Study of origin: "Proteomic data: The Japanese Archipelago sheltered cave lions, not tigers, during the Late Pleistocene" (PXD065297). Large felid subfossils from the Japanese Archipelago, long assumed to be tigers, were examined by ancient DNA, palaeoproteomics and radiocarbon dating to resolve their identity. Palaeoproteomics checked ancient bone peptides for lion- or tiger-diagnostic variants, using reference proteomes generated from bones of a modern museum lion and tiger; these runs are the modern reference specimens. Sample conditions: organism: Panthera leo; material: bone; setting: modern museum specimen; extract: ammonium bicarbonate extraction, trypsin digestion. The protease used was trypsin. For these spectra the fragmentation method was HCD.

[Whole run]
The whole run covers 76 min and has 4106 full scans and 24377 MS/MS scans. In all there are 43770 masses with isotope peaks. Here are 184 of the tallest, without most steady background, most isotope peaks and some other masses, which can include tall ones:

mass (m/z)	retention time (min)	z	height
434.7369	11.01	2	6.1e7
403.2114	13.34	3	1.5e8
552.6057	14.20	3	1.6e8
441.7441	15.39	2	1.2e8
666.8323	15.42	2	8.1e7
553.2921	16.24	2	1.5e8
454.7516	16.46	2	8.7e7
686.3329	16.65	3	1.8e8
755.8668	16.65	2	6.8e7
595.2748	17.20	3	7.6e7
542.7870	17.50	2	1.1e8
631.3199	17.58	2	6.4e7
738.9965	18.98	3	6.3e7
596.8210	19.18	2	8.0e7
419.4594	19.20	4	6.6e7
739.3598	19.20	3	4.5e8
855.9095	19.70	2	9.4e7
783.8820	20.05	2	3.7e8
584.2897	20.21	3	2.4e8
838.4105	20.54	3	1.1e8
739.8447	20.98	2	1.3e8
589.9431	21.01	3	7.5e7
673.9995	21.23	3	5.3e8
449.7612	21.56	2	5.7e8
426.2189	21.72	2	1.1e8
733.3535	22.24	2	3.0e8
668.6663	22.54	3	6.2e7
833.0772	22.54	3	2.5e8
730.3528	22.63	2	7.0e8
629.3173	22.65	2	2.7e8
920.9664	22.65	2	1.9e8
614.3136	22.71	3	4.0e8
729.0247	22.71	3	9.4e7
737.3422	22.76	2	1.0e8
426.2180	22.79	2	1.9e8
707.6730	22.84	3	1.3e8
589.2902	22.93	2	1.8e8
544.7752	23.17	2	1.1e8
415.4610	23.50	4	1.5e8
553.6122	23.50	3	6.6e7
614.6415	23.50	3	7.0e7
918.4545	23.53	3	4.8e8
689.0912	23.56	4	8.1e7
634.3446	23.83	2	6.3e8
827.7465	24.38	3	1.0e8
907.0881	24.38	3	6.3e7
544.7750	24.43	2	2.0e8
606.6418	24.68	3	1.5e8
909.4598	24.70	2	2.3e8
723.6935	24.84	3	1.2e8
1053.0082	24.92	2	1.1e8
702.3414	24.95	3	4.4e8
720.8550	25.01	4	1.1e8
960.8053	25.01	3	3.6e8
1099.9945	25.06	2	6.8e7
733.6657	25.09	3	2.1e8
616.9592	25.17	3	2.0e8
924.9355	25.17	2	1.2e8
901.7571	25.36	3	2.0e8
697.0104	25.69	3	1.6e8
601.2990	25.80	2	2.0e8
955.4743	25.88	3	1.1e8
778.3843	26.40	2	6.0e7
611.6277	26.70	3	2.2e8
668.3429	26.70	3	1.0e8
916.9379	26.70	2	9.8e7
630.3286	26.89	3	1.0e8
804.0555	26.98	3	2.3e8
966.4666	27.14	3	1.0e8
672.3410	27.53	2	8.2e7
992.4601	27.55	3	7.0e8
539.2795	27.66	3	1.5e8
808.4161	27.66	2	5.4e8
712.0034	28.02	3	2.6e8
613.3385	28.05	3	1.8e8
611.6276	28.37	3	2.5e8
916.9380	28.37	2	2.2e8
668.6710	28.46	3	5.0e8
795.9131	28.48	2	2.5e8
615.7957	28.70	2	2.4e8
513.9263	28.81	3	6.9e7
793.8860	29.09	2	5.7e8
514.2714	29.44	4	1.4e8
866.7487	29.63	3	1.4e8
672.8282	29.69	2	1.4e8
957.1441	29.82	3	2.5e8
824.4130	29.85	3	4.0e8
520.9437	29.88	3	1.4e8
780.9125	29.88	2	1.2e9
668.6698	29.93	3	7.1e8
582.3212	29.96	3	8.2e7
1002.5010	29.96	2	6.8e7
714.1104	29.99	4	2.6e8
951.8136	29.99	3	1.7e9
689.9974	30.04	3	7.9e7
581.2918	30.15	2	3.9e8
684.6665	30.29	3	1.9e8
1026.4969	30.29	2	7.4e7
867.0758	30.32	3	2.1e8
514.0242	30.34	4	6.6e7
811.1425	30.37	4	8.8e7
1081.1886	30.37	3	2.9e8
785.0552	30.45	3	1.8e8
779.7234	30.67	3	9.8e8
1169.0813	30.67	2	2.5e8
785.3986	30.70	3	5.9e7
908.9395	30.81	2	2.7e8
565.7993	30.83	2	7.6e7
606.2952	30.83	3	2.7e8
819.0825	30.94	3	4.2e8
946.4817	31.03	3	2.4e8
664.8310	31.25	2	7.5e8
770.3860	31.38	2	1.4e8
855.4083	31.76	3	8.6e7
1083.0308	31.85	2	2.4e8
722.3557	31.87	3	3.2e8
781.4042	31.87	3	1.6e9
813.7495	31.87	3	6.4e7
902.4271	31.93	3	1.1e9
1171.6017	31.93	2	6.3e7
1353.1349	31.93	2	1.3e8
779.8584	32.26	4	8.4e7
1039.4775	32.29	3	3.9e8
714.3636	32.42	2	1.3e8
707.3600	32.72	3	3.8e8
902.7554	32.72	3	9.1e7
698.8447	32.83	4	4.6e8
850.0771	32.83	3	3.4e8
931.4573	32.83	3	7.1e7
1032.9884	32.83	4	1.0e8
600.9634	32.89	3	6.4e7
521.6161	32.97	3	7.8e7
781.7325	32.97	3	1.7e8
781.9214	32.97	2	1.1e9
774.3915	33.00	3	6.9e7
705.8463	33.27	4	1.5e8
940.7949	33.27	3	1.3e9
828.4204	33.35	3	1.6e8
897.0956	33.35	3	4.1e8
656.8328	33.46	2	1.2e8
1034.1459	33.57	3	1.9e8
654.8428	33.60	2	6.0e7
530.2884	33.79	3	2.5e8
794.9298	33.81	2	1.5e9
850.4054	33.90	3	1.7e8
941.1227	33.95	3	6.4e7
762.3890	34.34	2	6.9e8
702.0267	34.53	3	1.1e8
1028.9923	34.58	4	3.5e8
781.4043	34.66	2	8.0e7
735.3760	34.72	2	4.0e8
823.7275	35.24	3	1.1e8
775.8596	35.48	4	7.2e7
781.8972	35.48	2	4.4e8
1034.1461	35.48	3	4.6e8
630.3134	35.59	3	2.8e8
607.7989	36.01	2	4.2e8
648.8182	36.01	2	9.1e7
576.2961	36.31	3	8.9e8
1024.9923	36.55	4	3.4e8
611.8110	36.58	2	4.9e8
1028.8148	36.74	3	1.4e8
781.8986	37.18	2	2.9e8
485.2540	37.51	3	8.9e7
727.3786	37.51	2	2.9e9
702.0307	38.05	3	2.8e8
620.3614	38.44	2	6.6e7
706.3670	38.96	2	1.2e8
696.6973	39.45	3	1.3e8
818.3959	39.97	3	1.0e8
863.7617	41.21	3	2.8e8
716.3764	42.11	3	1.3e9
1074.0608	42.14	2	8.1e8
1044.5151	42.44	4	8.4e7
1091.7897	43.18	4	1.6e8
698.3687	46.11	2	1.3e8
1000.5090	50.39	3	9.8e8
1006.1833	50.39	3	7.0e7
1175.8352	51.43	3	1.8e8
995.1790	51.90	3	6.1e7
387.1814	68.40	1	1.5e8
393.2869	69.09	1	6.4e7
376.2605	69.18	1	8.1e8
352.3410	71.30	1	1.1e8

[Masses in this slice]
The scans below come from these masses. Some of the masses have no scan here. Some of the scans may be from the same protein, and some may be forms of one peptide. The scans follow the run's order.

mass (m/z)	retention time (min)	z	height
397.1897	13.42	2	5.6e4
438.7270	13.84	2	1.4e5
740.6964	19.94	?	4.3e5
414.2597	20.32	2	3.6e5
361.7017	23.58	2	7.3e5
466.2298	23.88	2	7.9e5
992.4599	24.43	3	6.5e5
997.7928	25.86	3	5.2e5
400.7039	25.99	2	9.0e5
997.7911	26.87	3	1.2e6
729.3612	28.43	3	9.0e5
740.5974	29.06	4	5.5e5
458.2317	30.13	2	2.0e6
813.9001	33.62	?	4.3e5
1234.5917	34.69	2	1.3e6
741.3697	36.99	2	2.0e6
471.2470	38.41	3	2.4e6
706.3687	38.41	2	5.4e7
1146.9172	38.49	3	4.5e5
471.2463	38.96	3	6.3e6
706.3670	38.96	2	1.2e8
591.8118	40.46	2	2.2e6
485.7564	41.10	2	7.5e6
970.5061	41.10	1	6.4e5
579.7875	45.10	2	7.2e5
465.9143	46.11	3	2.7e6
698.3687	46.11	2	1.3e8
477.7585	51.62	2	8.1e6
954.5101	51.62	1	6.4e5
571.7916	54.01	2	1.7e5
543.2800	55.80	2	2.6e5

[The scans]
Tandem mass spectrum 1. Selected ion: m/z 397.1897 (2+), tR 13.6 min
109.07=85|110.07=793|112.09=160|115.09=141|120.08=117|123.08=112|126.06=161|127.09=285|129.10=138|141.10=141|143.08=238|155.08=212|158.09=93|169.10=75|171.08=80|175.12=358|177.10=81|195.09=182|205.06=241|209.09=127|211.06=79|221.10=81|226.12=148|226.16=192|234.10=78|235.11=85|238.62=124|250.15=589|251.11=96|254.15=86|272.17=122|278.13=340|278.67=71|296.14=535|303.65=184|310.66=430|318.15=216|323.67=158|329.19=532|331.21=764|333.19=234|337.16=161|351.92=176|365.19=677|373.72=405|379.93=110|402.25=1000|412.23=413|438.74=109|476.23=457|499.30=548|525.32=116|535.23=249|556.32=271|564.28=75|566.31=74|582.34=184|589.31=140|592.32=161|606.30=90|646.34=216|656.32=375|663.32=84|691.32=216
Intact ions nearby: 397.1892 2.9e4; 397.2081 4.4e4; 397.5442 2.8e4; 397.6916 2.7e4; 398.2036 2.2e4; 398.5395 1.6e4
Likeliest peptide: M(+15.99)GLM(+15.99)GPR 95%
Peak annotations:
imm(R-NH3) 112.09
y1-NH3 158.09
y1 175.12
b2 205.06
y4(2+) 238.62
b3-CH4SO 254.15
y2 272.17
b3 318.15
y6(2+) 323.67
y3 329.19
prec-CH4SO(2+) 365.19
y4-CH4SO 412.23
y4 476.23
y5-CH4SO 525.32
y6-CH4SO 582.34
y5 589.31
y6 646.34

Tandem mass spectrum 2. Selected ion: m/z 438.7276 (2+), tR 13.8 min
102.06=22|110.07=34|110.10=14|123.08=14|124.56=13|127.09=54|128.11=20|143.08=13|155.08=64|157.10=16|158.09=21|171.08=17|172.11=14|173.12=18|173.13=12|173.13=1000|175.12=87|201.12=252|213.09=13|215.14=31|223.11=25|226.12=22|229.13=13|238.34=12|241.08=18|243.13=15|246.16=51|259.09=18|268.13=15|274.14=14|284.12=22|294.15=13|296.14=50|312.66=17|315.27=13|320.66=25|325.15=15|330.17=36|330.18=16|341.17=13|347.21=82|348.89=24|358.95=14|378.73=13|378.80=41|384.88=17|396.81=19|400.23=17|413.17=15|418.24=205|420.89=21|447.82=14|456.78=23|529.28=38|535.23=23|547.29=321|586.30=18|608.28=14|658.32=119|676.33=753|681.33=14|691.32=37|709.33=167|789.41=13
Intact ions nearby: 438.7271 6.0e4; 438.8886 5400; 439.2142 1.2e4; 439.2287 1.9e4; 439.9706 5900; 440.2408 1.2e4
Likeliest peptide: SLEEATAR 99%
Peak annotations:
imm(E) 102.06
y1-NH3 158.09
a2 173.13
y1 175.12
b2 201.12
internal LE-CO 215.14
y2-NH3 229.13
internal EE-H2O 241.08
internal LE 243.13
y2 246.16
internal EE 259.09
b3 330.17
y3-NH3 330.18
y3 347.21
y4-H2O 400.23
y4 418.24
y5-H2O 529.28
y5 547.29
y6-H2O 658.32
y6 676.33
y7 789.41

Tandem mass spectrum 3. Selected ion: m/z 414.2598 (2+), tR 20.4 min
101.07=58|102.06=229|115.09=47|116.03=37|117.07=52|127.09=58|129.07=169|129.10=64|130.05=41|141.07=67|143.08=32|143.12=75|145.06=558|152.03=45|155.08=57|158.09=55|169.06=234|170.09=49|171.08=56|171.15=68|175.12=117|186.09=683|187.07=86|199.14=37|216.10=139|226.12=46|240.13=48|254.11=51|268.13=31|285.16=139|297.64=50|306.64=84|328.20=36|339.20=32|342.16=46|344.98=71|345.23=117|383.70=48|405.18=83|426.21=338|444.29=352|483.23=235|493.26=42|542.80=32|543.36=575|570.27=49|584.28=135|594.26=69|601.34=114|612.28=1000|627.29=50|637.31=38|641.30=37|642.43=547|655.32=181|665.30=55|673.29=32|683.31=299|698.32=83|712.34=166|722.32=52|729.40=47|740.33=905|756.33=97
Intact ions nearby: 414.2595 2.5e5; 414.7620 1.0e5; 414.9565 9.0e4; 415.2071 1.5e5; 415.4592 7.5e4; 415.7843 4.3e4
Likeliest peptide: GQVVVAVR 99%
Peak annotations:
imm(Q) 101.07
a2 158.09
b2-NH3 169.06
y1 175.12
b2 186.09
b3-NH3 268.13
b3 285.16
y3-NH3 328.20
y3 345.23
y4 444.29
y5 543.36
y6 642.43

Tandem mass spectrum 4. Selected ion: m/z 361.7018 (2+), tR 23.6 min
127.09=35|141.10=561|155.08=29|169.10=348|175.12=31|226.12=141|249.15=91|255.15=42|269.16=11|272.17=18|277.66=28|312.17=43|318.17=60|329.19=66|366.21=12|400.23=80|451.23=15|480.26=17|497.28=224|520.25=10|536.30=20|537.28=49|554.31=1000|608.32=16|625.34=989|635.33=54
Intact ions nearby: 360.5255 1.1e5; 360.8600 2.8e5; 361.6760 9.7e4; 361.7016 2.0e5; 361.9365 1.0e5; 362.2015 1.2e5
Likeliest peptide: PAGPAGPR 99%
Peak annotations:
internal GP-CO 127.09
a2 141.10
internal GP 155.08
b2 169.10
y1 175.12
b3 226.12
y5(2+) 249.15
y2-NH3 255.15
y2 272.17
y6(2+) 277.66
y3-NH3 312.17
y3 329.19
y4 400.23
b6 451.23
y5-NH3 480.26
y5 497.28
y6-NH3 537.28
y6 554.31
y7-NH3 608.32
y7 625.34

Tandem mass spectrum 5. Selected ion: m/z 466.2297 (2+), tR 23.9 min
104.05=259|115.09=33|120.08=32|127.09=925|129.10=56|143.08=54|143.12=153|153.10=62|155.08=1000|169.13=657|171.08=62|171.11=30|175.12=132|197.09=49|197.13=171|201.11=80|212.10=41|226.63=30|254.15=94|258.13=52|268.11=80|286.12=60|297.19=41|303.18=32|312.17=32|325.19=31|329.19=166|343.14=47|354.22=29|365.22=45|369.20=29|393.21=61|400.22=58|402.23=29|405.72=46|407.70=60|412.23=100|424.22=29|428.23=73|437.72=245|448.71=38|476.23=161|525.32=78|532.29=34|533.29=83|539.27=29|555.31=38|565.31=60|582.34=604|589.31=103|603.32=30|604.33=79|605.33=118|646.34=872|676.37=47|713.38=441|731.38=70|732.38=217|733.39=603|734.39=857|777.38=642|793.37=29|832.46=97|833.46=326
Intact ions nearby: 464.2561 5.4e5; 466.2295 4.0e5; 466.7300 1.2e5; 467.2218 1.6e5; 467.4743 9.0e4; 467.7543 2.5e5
Against scan 1, this peptide measures about 138.08 Da heavier. Recurring here: that scan's y1, y3, y4, y5 and y6. Shifted by that mass: that scan's b2 to 343.14 (b4 here).
Likeliest peptide: GPMGLM(+15.99)GPR 99%
Peak annotations:
imm(M) 104.05
a2 127.09
internal GL-CO 143.12
b2 155.08
internal GL 171.11
y1 175.12
a3 258.13
b3-H2O 268.11
b3 286.12
y3-NH3 312.17
y3 329.19
b4 343.14
y8-CH4SO(2+) 405.72
y4-CH4SO 412.23
y8(2+) 437.72
y4 476.23
y5-CH4SO 525.32
b6-CH4SO 539.27
y6-CH4SO 582.34
y5 589.31
y6 646.34
y7-CH4SO 713.38
y7 777.38

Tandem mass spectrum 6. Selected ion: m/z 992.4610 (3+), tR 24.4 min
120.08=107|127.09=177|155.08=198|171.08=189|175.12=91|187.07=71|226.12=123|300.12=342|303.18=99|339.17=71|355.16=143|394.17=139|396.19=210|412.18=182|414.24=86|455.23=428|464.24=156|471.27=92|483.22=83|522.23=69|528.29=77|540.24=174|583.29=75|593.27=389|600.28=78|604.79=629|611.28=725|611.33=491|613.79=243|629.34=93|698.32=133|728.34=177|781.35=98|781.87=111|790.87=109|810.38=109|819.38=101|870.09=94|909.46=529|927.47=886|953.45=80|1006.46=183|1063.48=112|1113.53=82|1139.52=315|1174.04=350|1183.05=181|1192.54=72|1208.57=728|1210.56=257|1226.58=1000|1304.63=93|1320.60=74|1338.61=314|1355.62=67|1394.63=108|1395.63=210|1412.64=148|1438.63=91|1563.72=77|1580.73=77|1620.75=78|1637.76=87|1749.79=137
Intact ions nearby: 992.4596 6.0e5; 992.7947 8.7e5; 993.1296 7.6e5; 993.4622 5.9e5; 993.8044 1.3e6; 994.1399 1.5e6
Likeliest peptide: GPP(+15.99)GASGAP(+15.99)GPQGFQGPAGEP(+15.99)GEP(+15.99)GQTGPAGAR 65%; else anything else 35%
Peak annotations:
imm(F) 120.08
a2 127.09
b2 155.08
internal P(+15.99)G 171.08
y1 175.12
internal GE 187.07
internal PQ 226.12
internal GEP(+15.99) 300.12
y3 303.18
internal PP(+15.99)GA 339.17
internal PAGE 355.16
b5 396.19
y10-H2O(2+) 455.23
y10(2+) 464.24
y5 471.27
b6 483.22
b7-H2O 522.23
y6 528.29
b7 540.24
a8 583.29
b8-H2O 593.27
internal P(+15.99)GPQGF 600.28
y13-H2O(2+) 604.79
b8 611.28
y7-H2O 611.33
y13(2+) 613.79
y7 629.34
b10 781.35
y17-H2O(2+) 781.87
y17(2+) 790.87
y18-H2O(2+) 810.38
y18(2+) 819.38
y10-H2O 909.46
y10 927.47
b12 1006.46
b13 1063.48
y12 1113.53
y25-H2O(2+) 1174.04
y25(2+) 1183.05
b14-H2O 1192.54
y13-H2O 1208.57
b14 1210.56
y13 1226.58
b15-H2O 1320.60
b15 1338.61
y14 1355.62
y15-H2O 1394.63
b16 1395.63
y15 1412.64
b18 1563.72
y17 1580.73
b19 1620.75
y18 1637.76
b20 1749.79

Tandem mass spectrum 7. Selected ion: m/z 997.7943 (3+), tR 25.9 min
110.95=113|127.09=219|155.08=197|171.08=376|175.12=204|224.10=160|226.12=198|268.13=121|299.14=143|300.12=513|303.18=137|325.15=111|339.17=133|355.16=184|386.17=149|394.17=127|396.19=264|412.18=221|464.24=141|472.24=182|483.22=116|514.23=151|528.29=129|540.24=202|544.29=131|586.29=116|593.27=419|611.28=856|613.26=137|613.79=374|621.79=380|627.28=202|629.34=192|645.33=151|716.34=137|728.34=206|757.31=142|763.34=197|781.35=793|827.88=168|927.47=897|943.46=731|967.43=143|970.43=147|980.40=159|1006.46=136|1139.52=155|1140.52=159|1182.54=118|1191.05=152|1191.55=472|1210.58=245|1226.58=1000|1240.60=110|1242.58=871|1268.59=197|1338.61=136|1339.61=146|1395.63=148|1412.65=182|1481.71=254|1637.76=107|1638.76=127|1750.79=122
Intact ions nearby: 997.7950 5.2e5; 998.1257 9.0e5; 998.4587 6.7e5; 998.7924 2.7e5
Likeliest peptide: GPP(+15.99)GASGAP(+15.99)GPQGFQGP(+15.99)AGEP(+15.99)GEP(+15.99)GQTGPAGAR 55%; else anything else 45%
Peak annotations:
a2 127.09
b2 155.08
internal P(+15.99)G 171.08
y1 175.12
internal PQ 226.12
b3 268.13
internal QGP(+15.99) 299.14
internal GEP(+15.99) 300.12
y3 303.18
b4 325.15
internal PP(+15.99)GA 339.17
internal P(+15.99)GASG 386.17
b5 396.19
y10(2+) 464.24
b6 483.22
y6 528.29
b7 540.24
b8-H2O 593.27
b8 611.28
y13(2+) 613.79
y7 629.34
b10-H2O 763.34
b10 781.35
y10 927.47
b12 1006.46
y25-NH3(2+) 1182.54
y25(2+) 1191.05
y13 1226.58
b15 1338.61
b15+i 1339.61
b16 1395.63
y15 1412.65

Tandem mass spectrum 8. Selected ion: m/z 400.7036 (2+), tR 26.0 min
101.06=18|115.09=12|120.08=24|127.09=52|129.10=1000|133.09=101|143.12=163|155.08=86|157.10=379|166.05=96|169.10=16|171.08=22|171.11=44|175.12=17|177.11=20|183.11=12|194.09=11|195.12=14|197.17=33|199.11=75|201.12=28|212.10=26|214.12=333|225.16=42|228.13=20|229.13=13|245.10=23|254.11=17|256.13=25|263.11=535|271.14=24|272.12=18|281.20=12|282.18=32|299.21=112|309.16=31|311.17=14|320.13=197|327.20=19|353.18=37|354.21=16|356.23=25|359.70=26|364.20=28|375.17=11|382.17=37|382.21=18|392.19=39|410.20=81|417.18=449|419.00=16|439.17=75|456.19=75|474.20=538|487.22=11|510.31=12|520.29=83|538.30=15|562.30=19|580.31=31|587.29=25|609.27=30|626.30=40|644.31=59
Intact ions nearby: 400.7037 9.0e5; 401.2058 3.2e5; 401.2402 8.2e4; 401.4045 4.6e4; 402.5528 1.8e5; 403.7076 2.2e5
Likeliest peptide: GVGLGPGPM(+15.99) 95%
Peak annotations:
internal GP-CO 127.09
a2 129.10
internal GL-CO 143.12
internal GP 155.08
b2 157.10
y1 166.05
internal GL 171.11
y2-CH4SO 199.11
internal GPG 212.10
b3 214.12
internal GLG 228.13
y2-H2O 245.10
y3-CH4SO 256.13
y2 263.11
a4 299.21
internal GPGP 309.16
y3 320.13
b4 327.20
y4-CH4SO 353.18
prec-NH3(2+) 392.19
y5-CH4SO 410.20
y4 417.18
y5 474.20
a7 510.31
b7-H2O 520.29
b7 538.30
y7-CH4SO 580.31
y6 587.29
y7 644.31

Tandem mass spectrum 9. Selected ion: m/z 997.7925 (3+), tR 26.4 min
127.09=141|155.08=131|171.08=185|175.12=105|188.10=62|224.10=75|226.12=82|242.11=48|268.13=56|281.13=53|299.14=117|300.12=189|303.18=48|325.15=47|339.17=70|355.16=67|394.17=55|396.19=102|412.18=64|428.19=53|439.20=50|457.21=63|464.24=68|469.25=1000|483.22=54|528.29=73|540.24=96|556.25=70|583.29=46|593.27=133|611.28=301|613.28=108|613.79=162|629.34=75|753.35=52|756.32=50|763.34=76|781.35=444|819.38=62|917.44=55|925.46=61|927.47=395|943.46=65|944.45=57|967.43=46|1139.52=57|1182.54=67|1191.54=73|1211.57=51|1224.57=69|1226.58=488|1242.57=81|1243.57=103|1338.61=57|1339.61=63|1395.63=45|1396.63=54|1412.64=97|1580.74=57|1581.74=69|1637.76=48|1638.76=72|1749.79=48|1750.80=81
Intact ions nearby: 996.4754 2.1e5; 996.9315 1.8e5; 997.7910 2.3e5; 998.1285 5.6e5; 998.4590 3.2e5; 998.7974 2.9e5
Likeliest peptide: GPP(+15.99)GASGAP(+15.99)GP(+15.99)QGFQGPAGEP(+15.99)GEP(+15.99)GQTGPAGAR 55%; else GPP(+15.99)GASGAP(+15.99)GPQGFQGP(+15.99)AGEP(+15.99)GEP(+15.99)GQTGPAGAR 15%; else anything else 30%
These differ only in where the modification sits.
Peak annotations under the best match:
a2 127.09
b2 155.08
internal P(+15.99)G 171.08
y1 175.12
internal GPA 226.12
internal P(+15.99)Q 242.11
b3 268.13
internal GP(+15.99)Q 299.14
internal GEP(+15.99) 300.12
y3 303.18
b4 325.15
internal PP(+15.99)GA 339.17
internal AP(+15.99)GP(+15.99) 355.16
b5 396.19
internal P(+15.99)GP(+15.99)Q 412.18
internal P(+15.99)GQTG 457.21
y10(2+) 464.24
b6 483.22
y6 528.29
b7 540.24
a8 583.29
b8-H2O 593.27
b8 611.28
y13(2+) 613.79
y7 629.34
a10 753.35
b10-H2O 763.34
b10 781.35
y18(2+) 819.38
y10 927.47
y25-NH3(2+) 1182.54
y13 1226.58
y15 1412.64
y17 1580.74
y17+i 1581.74
y18 1637.76
y18+i 1638.76

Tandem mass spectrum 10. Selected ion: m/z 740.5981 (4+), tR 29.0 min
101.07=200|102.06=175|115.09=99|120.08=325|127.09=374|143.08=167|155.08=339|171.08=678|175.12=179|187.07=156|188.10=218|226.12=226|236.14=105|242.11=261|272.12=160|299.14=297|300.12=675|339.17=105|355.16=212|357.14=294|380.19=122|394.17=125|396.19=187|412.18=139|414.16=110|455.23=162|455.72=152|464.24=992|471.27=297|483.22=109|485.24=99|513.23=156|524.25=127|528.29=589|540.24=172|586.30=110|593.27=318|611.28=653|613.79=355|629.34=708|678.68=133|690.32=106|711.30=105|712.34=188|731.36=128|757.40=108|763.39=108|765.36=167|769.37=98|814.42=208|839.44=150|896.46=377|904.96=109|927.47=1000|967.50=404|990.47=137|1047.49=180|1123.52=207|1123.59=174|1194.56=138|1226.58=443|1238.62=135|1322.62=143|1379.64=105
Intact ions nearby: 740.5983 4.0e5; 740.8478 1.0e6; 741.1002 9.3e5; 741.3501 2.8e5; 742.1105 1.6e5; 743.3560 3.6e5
Likeliest peptide: GPP(+15.99)GASGAPGPQGFQGPAGEP(+15.99)GEP(+15.99)GQTGPAGAR 70%; else GP(+15.99)PGASGAPGPQGFQGPAGEP(+15.99)GEP(+15.99)GQTGPAGAR 5%; else anything else 25%
These differ only in where the modification sits.
Peak annotations under the best match:
imm(Q) 101.07
imm(E) 102.06
imm(F) 120.08
a2 127.09
internal P(+15.99)G-CO 143.08
b2 155.08
internal P(+15.99)G 171.08
y1 175.12
internal GE 187.07
internal PQ 226.12
y5(2+) 236.14
internal P(+15.99)GA 242.11
internal P(+15.99)GQ 299.14
internal GEP(+15.99) 300.12
internal PP(+15.99)GA 339.17
internal PAGE 355.16
internal GEP(+15.99)G 357.14
internal PGPQ 380.19
b5 396.19
y10-H2O(2+) 455.23
y10-NH3(2+) 455.72
y10(2+) 464.24
y5 471.27
b6 483.22
y6 528.29
b7 540.24
b8-H2O 593.27
b8 611.28
y13(2+) 613.79
y7 629.34
b9-H2O 690.32
y8 757.40
b10 765.36
y9 814.42
y10 927.47
b12 990.47
b13 1047.49
b14 1194.56
y13 1226.58
b15 1322.62
b16 1379.64

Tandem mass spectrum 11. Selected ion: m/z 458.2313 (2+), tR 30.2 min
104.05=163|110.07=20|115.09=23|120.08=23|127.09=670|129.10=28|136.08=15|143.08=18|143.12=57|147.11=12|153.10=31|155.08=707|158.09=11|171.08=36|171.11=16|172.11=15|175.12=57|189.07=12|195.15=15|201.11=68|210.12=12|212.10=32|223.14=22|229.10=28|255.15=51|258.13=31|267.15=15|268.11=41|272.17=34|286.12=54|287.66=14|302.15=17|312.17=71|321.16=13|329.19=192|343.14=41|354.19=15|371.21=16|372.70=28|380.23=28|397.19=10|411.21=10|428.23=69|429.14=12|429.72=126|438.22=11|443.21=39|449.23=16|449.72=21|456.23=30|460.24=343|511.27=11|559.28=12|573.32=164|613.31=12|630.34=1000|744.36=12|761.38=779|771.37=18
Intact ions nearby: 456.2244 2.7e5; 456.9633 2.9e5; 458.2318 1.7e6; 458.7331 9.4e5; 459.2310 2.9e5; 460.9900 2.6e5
Against scan 5, the neutral mass is about 16.00 Da lighter. The peaks in common include that scan's b2, b3, b4, y1 and y3. Shifted by that mass, divided by the ion's charge: scan 5's y4 to 460.24, y5 to 573.32, y6 to 630.34, y7 to 761.38, y8(2+) to 429.72.
Likeliest peptide: GPMGLMGPR 99%
Peak annotations:
imm(M) 104.05
a2 127.09
internal GL-CO 143.12
b2 155.08
y1-NH3 158.09
internal GL 171.11
y1 175.12
internal MG 189.07
internal PM-CO 201.11
internal PM 229.10
y2-NH3 255.15
a3 258.13
b3-H2O 268.11
y2 272.17
b3 286.12
internal MGL 302.15
y3-NH3 312.17
y3 329.19
b4 343.14
a5 428.23
y8(2+) 429.72
b5-H2O 438.22
y4-NH3 443.21
prec-H2O(2+) 449.23
prec-NH3(2+) 449.72
b5 456.23
y4 460.24
y5 573.32
y6-NH3 613.31
y6 630.34
y7-NH3 744.36
y7 761.38

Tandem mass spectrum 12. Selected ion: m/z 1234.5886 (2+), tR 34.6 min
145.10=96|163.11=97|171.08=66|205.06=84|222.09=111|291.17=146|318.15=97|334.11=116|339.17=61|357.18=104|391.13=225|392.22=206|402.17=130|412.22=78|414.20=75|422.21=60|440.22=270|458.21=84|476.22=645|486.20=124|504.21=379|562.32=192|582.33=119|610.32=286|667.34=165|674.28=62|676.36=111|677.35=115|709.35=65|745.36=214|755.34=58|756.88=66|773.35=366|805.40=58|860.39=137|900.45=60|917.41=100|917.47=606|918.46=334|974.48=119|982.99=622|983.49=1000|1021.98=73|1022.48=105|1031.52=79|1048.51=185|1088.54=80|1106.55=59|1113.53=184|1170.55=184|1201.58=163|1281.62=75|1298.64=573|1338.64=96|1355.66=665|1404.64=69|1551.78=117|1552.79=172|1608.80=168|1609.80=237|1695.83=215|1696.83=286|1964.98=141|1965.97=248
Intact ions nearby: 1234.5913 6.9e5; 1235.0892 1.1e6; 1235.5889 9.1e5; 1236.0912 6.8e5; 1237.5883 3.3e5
Likeliest peptide: none found

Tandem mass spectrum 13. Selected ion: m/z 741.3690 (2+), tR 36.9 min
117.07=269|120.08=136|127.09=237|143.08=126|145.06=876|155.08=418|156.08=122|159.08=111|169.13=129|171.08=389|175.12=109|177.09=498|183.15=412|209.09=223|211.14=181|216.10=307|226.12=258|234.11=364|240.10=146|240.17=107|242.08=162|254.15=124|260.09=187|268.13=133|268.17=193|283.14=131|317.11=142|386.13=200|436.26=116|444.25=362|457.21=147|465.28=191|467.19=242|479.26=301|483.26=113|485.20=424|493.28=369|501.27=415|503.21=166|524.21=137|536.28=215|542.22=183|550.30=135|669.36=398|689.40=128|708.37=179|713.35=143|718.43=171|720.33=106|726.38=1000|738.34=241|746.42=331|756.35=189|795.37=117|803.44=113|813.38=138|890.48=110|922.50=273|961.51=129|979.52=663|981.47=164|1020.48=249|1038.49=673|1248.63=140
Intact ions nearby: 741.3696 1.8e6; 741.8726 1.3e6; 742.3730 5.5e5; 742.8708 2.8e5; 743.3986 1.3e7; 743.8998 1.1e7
Likeliest peptide: GSDGSVGPVGPAGPIGSA 99%
Peak annotations:
a2 117.07
internal GP-CO 127.09
b2 145.06
internal GP 155.08
y2-H2O 159.08
y2 177.09
internal PI-CO 183.15
internal PI 211.14
y3-H2O 216.10
internal GPA 226.12
y3 234.11
b3-H2O 242.08
internal VGP 254.15
b3 260.09
internal GPI 268.17
internal GPAG 283.14
b4 317.11
b5-H2O 386.13
internal PAGPI 436.26
y5 444.25
internal PVGPAG 479.26
y6-H2O 483.26
b6-H2O 485.20
internal PAGPIG 493.28
y6 501.27
b6 503.21
b7-H2O 542.22
y8 669.36
y9-H2O 708.37
y9 726.38
b9-H2O 738.34
b9 756.35
b10-H2O 795.37
b10 813.38
y11 922.50
y12-H2O 961.51
y12 979.52
b12 981.47
b13-H2O 1020.48
b13 1038.49
b15 1248.63

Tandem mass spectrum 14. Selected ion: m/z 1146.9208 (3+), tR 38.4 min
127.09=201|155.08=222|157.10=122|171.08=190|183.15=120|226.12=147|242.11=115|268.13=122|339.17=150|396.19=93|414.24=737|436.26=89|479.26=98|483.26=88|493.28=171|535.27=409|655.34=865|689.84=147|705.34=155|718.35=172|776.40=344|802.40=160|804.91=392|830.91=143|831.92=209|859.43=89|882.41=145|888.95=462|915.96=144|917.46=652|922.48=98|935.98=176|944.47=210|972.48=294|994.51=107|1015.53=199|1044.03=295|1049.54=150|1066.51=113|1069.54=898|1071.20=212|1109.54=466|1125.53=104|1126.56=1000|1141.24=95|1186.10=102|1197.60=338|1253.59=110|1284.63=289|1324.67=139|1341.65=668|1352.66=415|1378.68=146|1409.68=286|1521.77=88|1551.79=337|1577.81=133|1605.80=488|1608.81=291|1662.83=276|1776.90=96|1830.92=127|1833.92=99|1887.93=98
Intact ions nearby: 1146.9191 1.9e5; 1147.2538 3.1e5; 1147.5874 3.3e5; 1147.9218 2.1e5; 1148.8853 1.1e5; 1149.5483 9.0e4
Likeliest peptide: none found

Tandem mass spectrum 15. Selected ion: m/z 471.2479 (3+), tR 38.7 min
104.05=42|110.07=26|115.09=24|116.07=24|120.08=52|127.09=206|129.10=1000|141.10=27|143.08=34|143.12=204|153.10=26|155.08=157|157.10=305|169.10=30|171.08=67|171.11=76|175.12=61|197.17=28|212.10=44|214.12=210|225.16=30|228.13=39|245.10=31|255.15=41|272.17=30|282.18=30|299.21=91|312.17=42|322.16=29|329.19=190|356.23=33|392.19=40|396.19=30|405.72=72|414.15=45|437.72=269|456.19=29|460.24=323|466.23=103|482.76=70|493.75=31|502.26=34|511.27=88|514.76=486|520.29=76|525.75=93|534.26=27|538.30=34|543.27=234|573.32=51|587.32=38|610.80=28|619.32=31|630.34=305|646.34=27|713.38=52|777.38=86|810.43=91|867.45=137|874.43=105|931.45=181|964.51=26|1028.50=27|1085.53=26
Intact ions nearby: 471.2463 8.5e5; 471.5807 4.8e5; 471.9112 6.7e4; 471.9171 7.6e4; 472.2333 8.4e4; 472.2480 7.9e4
Relative to scan 5, the neutral mass is about 480.28 Da heavier. Shared peaks include scan 5's y1, y3, y7 and y8(2+).
Likeliest peptide: GVGLGPGPM(+15.99)GLMGPR 99%
Peak annotations:
imm(M) 104.05
internal GP-CO 127.09
a2 129.10
internal GL-CO 143.12
internal GP 155.08
b2 157.10
internal GL 171.11
y1 175.12
internal GPG 212.10
b3 214.12
internal GLG 228.13
internal PM(+15.99) 245.10
y2-NH3 255.15
y2 272.17
y3-NH3 312.17
y3 329.19
y8-CH4SO(2+) 405.72
y8(2+) 437.72
internal PGPM(+15.99)G 456.19
y4 460.24
y9(2+) 466.23
y10-CH4SO(2+) 482.76
y11-CH4SO(2+) 511.27
y10(2+) 514.76
b7-H2O 520.29
b7 538.30
y11(2+) 543.27
y5 573.32
y6 630.34
y7-CH4SO 713.38
y7 777.38
y8-CH4SO 810.43
y9-CH4SO 867.45
y8 874.43
y9 931.45
y10-CH4SO 964.51
y10 1028.50
y11 1085.53

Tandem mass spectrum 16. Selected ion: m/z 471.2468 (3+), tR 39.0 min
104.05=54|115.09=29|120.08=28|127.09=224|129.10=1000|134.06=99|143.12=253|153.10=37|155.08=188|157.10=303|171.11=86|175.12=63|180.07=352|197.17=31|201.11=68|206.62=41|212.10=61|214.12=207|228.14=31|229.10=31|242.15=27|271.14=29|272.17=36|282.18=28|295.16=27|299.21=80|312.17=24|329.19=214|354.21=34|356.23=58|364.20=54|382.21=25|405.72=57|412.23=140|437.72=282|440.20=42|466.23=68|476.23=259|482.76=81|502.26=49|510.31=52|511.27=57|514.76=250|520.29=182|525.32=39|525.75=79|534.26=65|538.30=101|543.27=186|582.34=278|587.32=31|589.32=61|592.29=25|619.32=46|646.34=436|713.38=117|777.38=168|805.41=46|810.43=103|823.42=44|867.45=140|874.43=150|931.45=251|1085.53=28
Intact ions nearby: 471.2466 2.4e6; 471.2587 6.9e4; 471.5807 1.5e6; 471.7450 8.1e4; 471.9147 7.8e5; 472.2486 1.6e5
The same precursor as scan 15 and at about the same time. A modification may sit on another residue here, which would move the fragments between the two sites. The peaks in common include scan 15's y7, y8, y8(2+), y9, y9(2+), y10(2+), y11 and y11(2+).
Likeliest peptide: GVGLGPGPMGLM(+15.99)GPR 99%
Peak annotations:
imm(M) 104.05
internal GP-CO 127.09
a2 129.10
internal GL-CO 143.12
internal GP 155.08
b2 157.10
internal GL 171.11
y1 175.12
internal PM-CO 201.11
internal GPG 212.10
b3 214.12
internal GLG 228.14
internal PM 229.10
y2 272.17
y5(2+) 295.16
y3-NH3 312.17
y3 329.19
y8-CH4SO(2+) 405.72
y4-CH4SO 412.23
y8(2+) 437.72
internal PGPMG 440.20
y9(2+) 466.23
y4 476.23
y10-CH4SO(2+) 482.76
a7 510.31
y11-CH4SO(2+) 511.27
y10(2+) 514.76
b7-H2O 520.29
y5-CH4SO 525.32
b7 538.30
y11(2+) 543.27
y6-CH4SO 582.34
y5 589.32
y6 646.34
y7-CH4SO 713.38
y7 777.38
b10-H2O 805.41
y8-CH4SO 810.43
b10 823.42
y9-CH4SO 867.45
y8 874.43
y9 931.45
y11 1085.53

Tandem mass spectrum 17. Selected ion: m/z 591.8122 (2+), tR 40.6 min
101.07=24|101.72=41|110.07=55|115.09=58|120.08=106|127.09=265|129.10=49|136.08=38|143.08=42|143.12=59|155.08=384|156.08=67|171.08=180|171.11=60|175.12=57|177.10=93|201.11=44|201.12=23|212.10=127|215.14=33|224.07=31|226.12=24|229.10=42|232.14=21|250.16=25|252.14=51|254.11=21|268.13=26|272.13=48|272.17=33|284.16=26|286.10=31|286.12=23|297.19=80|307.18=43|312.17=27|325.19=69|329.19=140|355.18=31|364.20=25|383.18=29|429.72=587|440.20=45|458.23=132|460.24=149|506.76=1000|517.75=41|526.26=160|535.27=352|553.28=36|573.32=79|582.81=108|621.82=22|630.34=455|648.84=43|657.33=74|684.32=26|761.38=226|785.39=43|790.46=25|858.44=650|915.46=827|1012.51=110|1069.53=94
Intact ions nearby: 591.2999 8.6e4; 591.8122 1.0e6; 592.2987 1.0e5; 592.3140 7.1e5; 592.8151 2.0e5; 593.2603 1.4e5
Against scan 11, this peptide measures about 267.16 Da heavier. Shared peaks include that scan's y1, y2, y3, y4, y5, y6, y7 and y8(2+). Moved by the same mass: that scan's b3 to 553.28 (b6 here).
Likeliest peptide: LGPGPMGLMGPR 99%
Peak annotations:
internal GP-CO 127.09
a2 143.12
internal GP 155.08
b2 171.11
y1 175.12
internal PM-CO 201.11
internal GPG 212.10
internal PM 229.10
b3-H2O 250.16
internal PGP 252.14
y2 272.17
internal GPM 286.12
a4 297.19
b4-H2O 307.18
y3-NH3 312.17
b4 325.19
y3 329.19
internal PGPM 383.18
y8(2+) 429.72
internal PGPMG 440.20
y9(2+) 458.23
y4 460.24
y10(2+) 506.76
y11(2+) 535.27
b6 553.28
y5 573.32
prec-H2O(2+) 582.81
y6 630.34
y7 761.38
y8 858.44
y9 915.46
y10 1012.51
y11 1069.53

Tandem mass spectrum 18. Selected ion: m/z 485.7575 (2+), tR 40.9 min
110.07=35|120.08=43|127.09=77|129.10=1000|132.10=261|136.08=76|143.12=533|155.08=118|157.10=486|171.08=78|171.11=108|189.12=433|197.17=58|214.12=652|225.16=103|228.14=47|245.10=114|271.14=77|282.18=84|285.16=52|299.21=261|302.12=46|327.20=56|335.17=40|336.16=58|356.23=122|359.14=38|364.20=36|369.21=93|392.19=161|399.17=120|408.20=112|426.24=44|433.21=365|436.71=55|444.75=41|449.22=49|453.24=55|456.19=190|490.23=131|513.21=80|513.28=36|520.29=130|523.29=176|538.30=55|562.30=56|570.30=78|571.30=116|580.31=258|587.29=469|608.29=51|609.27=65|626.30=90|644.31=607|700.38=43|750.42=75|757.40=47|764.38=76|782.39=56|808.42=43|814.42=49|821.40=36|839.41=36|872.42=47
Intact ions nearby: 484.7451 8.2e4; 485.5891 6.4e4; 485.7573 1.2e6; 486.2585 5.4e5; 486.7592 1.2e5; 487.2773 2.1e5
Against scan 8, this peptide measures about 170.11 Da heavier. The peaks in common include that scan's b2, b3, b4 and b7. Shifted by that mass: scan 8's y1 to 336.16 (y3 here), y2 to 433.21 (y4 here), y3 to 490.23 (y5 here), y4 to 587.29 (y6 here), y5 to 644.31 (y7 here).
Likeliest peptide: GVGLGPGPM(+15.99)GL 90%; else GVGLGPGP(+15.99)MGL 10%
These differ only in where the modification sits.
Peak annotations under the best match:
internal GP-CO 127.09
a2 129.10
y1 132.10
internal GP 155.08
b2 157.10
y2-H2O 171.11
y2 189.12
b3 214.12
internal GLG 228.14
internal PM(+15.99) 245.10
a4 299.21
internal GPM(+15.99) 302.12
b4 327.20
y3 336.16
internal GPM(+15.99)G 359.14
y4-CH4SO 369.21
internal PGPM(+15.99) 399.17
y5-CH4SO 426.24
y4 433.21
internal PGPM(+15.99)G 456.19
y5 490.23
b7-H2O 520.29
y6-CH4SO 523.29
b7 538.30
y7-CH4SO 580.31
y6 587.29
y7 644.31
y9-CH4SO 750.42
y8 757.40
b9-H2O 764.38
b9 782.39
y9 814.42
b10-H2O 821.40
b10 839.41

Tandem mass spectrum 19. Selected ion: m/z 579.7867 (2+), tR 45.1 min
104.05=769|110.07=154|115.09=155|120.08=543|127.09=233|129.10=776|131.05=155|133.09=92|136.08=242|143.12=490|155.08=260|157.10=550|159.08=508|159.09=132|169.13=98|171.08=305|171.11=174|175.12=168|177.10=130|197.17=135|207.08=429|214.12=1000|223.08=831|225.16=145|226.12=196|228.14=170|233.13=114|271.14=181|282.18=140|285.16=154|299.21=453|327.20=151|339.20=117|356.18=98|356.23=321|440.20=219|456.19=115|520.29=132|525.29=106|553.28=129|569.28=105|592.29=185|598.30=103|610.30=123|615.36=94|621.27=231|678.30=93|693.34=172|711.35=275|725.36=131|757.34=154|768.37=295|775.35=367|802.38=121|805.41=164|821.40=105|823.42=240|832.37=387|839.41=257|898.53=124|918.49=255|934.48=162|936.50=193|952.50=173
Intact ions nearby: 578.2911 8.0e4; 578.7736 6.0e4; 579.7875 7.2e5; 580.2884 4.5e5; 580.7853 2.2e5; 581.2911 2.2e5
Likeliest peptide: GVGLGPGPM(+15.99)GLMG 40%; else GVGLGPGPMGLM(+15.99)G 30%; else GVGLGPGP(+15.99)MGLMG 25%
These differ only in where the modification sits.
Peak annotations under the best match:
imm(M) 104.05
a2 129.10
b2 157.10
y2 207.08
b3 214.12
internal GLG 228.14
a4 299.21
b4 327.20
internal PGPM(+15.99)G 456.19
b7-H2O 520.29
internal PGPM(+15.99)GL 569.28
y6 621.27
y7 678.30
y8-CH4SO 711.35
y9-CH4SO 768.37
y8 775.35
b10-H2O 821.40
y9 832.37
b10 839.41
b11-H2O 934.48
b11 952.50

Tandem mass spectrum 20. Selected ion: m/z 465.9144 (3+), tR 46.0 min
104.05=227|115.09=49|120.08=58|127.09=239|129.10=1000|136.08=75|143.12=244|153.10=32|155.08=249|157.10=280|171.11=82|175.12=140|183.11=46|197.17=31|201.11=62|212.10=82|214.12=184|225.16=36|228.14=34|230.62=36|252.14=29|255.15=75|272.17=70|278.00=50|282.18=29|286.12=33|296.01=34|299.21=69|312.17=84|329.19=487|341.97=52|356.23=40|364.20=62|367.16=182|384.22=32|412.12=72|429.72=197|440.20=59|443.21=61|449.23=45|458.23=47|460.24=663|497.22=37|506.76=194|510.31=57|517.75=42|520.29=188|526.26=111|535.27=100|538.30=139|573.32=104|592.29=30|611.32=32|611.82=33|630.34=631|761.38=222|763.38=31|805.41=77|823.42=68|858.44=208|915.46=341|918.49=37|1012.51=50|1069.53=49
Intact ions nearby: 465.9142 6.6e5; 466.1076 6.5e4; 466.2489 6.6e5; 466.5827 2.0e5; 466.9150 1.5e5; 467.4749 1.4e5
Relative to scan 16, this peptide measures about 16.00 Da lighter. The peaks in common include that scan's b2, b3, b7, b10, y1, y2 and y3. Moved by the same mass: scan 16's y4 to 460.24, y5 to 573.32, y6 to 630.34, y7 to 761.38, y8 to 858.44.
Likeliest peptide: GVGLGPGPMGLMGPR 99%
Peak annotations:
imm(M) 104.05
internal GP-CO 127.09
a2 129.10
internal GL-CO 143.12
internal GP 155.08
b2 157.10
internal GL 171.11
y1 175.12
internal GPG 212.10
b3 214.12
internal GLG 228.14
y4(2+) 230.62
internal PGP 252.14
y2-NH3 255.15
y2 272.17
internal GPM 286.12
y3-NH3 312.17
y3 329.19
a5 356.23
b5 384.22
y8(2+) 429.72
internal PGPMG 440.20
y4-NH3 443.21
y9(2+) 458.23
y4 460.24
y10(2+) 506.76
a7 510.31
b7-H2O 520.29
y11(2+) 535.27
b7 538.30
y5 573.32
y6 630.34
y7 761.38
b10-H2O 805.41
b10 823.42
y8 858.44
y9 915.46
b11-H2O 918.49
y10 1012.51
y11 1069.53

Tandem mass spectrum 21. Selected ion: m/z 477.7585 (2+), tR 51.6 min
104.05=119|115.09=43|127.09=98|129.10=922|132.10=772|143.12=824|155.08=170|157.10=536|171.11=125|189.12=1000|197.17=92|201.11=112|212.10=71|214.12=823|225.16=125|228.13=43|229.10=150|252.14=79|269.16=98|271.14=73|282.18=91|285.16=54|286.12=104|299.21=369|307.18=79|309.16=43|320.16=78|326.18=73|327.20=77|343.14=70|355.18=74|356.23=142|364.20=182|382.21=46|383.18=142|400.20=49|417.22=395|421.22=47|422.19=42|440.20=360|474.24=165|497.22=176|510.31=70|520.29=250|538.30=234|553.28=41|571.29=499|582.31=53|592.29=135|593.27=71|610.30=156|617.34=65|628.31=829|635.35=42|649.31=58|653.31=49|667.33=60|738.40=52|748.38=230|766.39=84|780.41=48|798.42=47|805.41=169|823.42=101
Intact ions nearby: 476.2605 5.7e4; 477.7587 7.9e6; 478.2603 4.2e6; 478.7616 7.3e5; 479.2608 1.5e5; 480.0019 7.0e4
Compared with scan 18, the neutral mass is about 16.00 Da lighter. The peaks in common include scan 18's b2, b3, b4, b7, y1 and y2. Shifted by that mass: scan 18's b9 to 766.39, b10 to 823.42, y3 to 320.16, y4 to 417.22, y5 to 474.24.
Likeliest peptide: GVGLGPGPMGL 99%
Peak annotations:
imm(M) 104.05
internal GP-CO 127.09
a2 129.10
y1 132.10
internal GP 155.08
b2 157.10
y2-H2O 171.11
y2 189.12
internal PM-CO 201.11
internal GPG 212.10
b3 214.12
internal GLG 228.13
internal PM 229.10
internal PGP 252.14
internal GPM 286.12
a4 299.21
internal GPGP 309.16
y3 320.16
b4 327.20
internal GPMG 343.14
internal PGPM 383.18
y4 417.22
internal PGPMG 440.20
y5 474.24
a7 510.31
b7-H2O 520.29
b7 538.30
y6 571.29
b8-H2O 617.34
y7 628.31
b8 635.35
a9 738.40
b9-H2O 748.38
b9 766.39
y9 798.42
b10-H2O 805.41
b10 823.42

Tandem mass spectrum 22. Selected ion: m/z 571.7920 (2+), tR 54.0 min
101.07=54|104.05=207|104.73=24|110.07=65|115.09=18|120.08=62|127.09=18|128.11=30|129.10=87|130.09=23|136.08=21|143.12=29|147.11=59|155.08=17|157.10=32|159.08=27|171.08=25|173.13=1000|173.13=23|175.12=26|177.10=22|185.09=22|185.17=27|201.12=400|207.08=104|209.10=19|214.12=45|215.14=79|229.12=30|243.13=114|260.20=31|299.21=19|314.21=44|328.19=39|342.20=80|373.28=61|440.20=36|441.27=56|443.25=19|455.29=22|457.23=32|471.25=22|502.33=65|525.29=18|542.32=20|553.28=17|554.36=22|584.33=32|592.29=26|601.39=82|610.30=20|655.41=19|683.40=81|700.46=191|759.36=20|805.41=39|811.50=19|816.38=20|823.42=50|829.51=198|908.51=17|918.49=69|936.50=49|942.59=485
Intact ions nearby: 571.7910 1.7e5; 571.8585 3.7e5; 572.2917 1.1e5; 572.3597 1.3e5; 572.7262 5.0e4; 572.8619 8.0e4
Relative to scan 21, the neutral mass is about 188.07 Da heavier. Recurring here: scan 21's b2, b3 and b10. Moved by the same mass: that scan's y6 to 759.36 (y8 here), y7 to 816.38 (y9 here).
Likeliest peptide: GVGLGPGPMGLMG 85%; else anything else 15%
Peak annotations:
imm(M) 104.05
a2 129.10
b2 157.10
y2 207.08
b3 214.12
y8 759.36
b10-H2O 805.41
y9 816.38
b10 823.42
a11 908.51
b11-H2O 918.49
b11 936.50

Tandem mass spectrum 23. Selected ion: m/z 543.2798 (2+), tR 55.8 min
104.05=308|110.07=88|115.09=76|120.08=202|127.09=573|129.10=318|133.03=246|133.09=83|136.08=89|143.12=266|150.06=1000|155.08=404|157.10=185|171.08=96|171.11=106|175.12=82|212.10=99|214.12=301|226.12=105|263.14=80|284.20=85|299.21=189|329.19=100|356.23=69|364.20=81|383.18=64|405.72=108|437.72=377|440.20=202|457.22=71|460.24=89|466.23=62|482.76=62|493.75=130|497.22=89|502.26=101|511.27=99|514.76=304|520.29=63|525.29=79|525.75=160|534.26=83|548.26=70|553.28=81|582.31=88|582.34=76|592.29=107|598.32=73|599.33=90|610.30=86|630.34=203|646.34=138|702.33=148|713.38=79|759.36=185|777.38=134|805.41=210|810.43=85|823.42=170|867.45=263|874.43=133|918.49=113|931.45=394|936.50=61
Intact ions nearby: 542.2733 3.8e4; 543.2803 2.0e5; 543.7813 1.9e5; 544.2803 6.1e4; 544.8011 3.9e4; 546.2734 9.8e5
Relative to scan 22, the neutral mass is about 57.02 Da lighter. Recurring here: scan 22's b2, b3, b10 and b11. Moved by the same mass: scan 22's y2 to 150.06 (y1 here), y8 to 702.33 (y7 here), y9 to 759.36 (y8 here).
Likeliest peptide: GVGLGPGPMGLM 99%
Peak annotations:
imm(M) 104.05
a2 129.10
y1 150.06
b2 157.10
internal GPG 212.10
b3 214.12
y2 263.14
internal PGPM 383.18
internal PGPMG 440.20
b7-H2O 520.29
y5 548.26
internal PGPMGL 553.28
y7 702.33
y8 759.36
b10-H2O 805.41
b10 823.42
b11-H2O 918.49
b11 936.50

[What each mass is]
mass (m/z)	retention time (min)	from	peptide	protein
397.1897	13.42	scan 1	M(+15.99)GLM(+15.99)GPR	COL1A2
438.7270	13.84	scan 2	SLEEATAR	COL1A2
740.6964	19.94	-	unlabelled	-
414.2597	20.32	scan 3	GQVVVAVR	DPT
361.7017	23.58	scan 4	PAGPAGPR	COL1A2
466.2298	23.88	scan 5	GPMGLM(+15.99)GPR	COL1A2
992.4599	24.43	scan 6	GPP(+15.99)GASGAP(+15.99)GPQGFQGPAGEP(+15.99)GEP(+15.99)GQTGPAGAR (uncertain)	COL1A2, if the peptide is right
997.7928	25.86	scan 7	GPP(+15.99)GASGAP(+15.99)GPQGFQGP(+15.99)AGEP(+15.99)GEP(+15.99)GQTGPAGAR (uncertain)	COL1A2, if the peptide is right
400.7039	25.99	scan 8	GVGLGPGPM(+15.99)	COL1A2
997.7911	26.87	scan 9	GPP(+15.99)GASGAP(+15.99)GP(+15.99)QGFQGPAGEP(+15.99)GEP(+15.99)GQTGPAGAR (uncertain)	COL1A2, if the peptide is right
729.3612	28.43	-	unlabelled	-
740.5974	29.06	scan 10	GPP(+15.99)GASGAPGPQGFQGPAGEP(+15.99)GEP(+15.99)GQTGPAGAR (uncertain)	COL1A2, if the peptide is right
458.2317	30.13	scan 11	GPMGLMGPR	COL1A2
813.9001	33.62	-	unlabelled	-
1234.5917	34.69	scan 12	unlabelled	-
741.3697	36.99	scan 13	GSDGSVGPVGPAGPIGSA	COL1A2
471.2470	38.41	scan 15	GVGLGPGPM(+15.99)GLMGPR	COL1A2
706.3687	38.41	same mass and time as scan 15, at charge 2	GVGLGPGPM(+15.99)GLMGPR	COL1A2
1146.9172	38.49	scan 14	unlabelled	-
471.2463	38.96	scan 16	GVGLGPGPMGLM(+15.99)GPR	COL1A2
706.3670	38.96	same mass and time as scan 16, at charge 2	GVGLGPGPMGLM(+15.99)GPR	COL1A2
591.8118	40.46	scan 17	LGPGPMGLMGPR	COL1A2
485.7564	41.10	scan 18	GVGLGPGPM(+15.99)GL (site uncertain)	COL1A2
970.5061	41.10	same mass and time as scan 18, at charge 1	GVGLGPGPM(+15.99)GL (site uncertain)	COL1A2
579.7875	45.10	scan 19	GVGLGPGPM(+15.99)GLMG (site uncertain)	COL1A2
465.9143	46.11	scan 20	GVGLGPGPMGLMGPR	COL1A2
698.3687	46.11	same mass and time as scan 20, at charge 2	GVGLGPGPMGLMGPR	COL1A2
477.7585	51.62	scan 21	GVGLGPGPMGL	COL1A2
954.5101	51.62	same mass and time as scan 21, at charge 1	GVGLGPGPMGL	COL1A2
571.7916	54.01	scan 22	GVGLGPGPMGLMG	COL1A2
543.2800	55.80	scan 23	GVGLGPGPMGLM	COL1A2

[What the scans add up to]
- Scans 1, 2, 4, 5, 8, 11, 13, 15, 16, 17, 18, 19, 20, 21, 22 and 23: 11 peptides of Collagen type I alpha 2 chain (COL1A2, A0A8C8XMR9, Panthera leo). These scans cover residues 24-31, 86-100, 236-253 and 276-283 of its 1367 residues. Scans 6, 7, 9 and 10 may belong here too.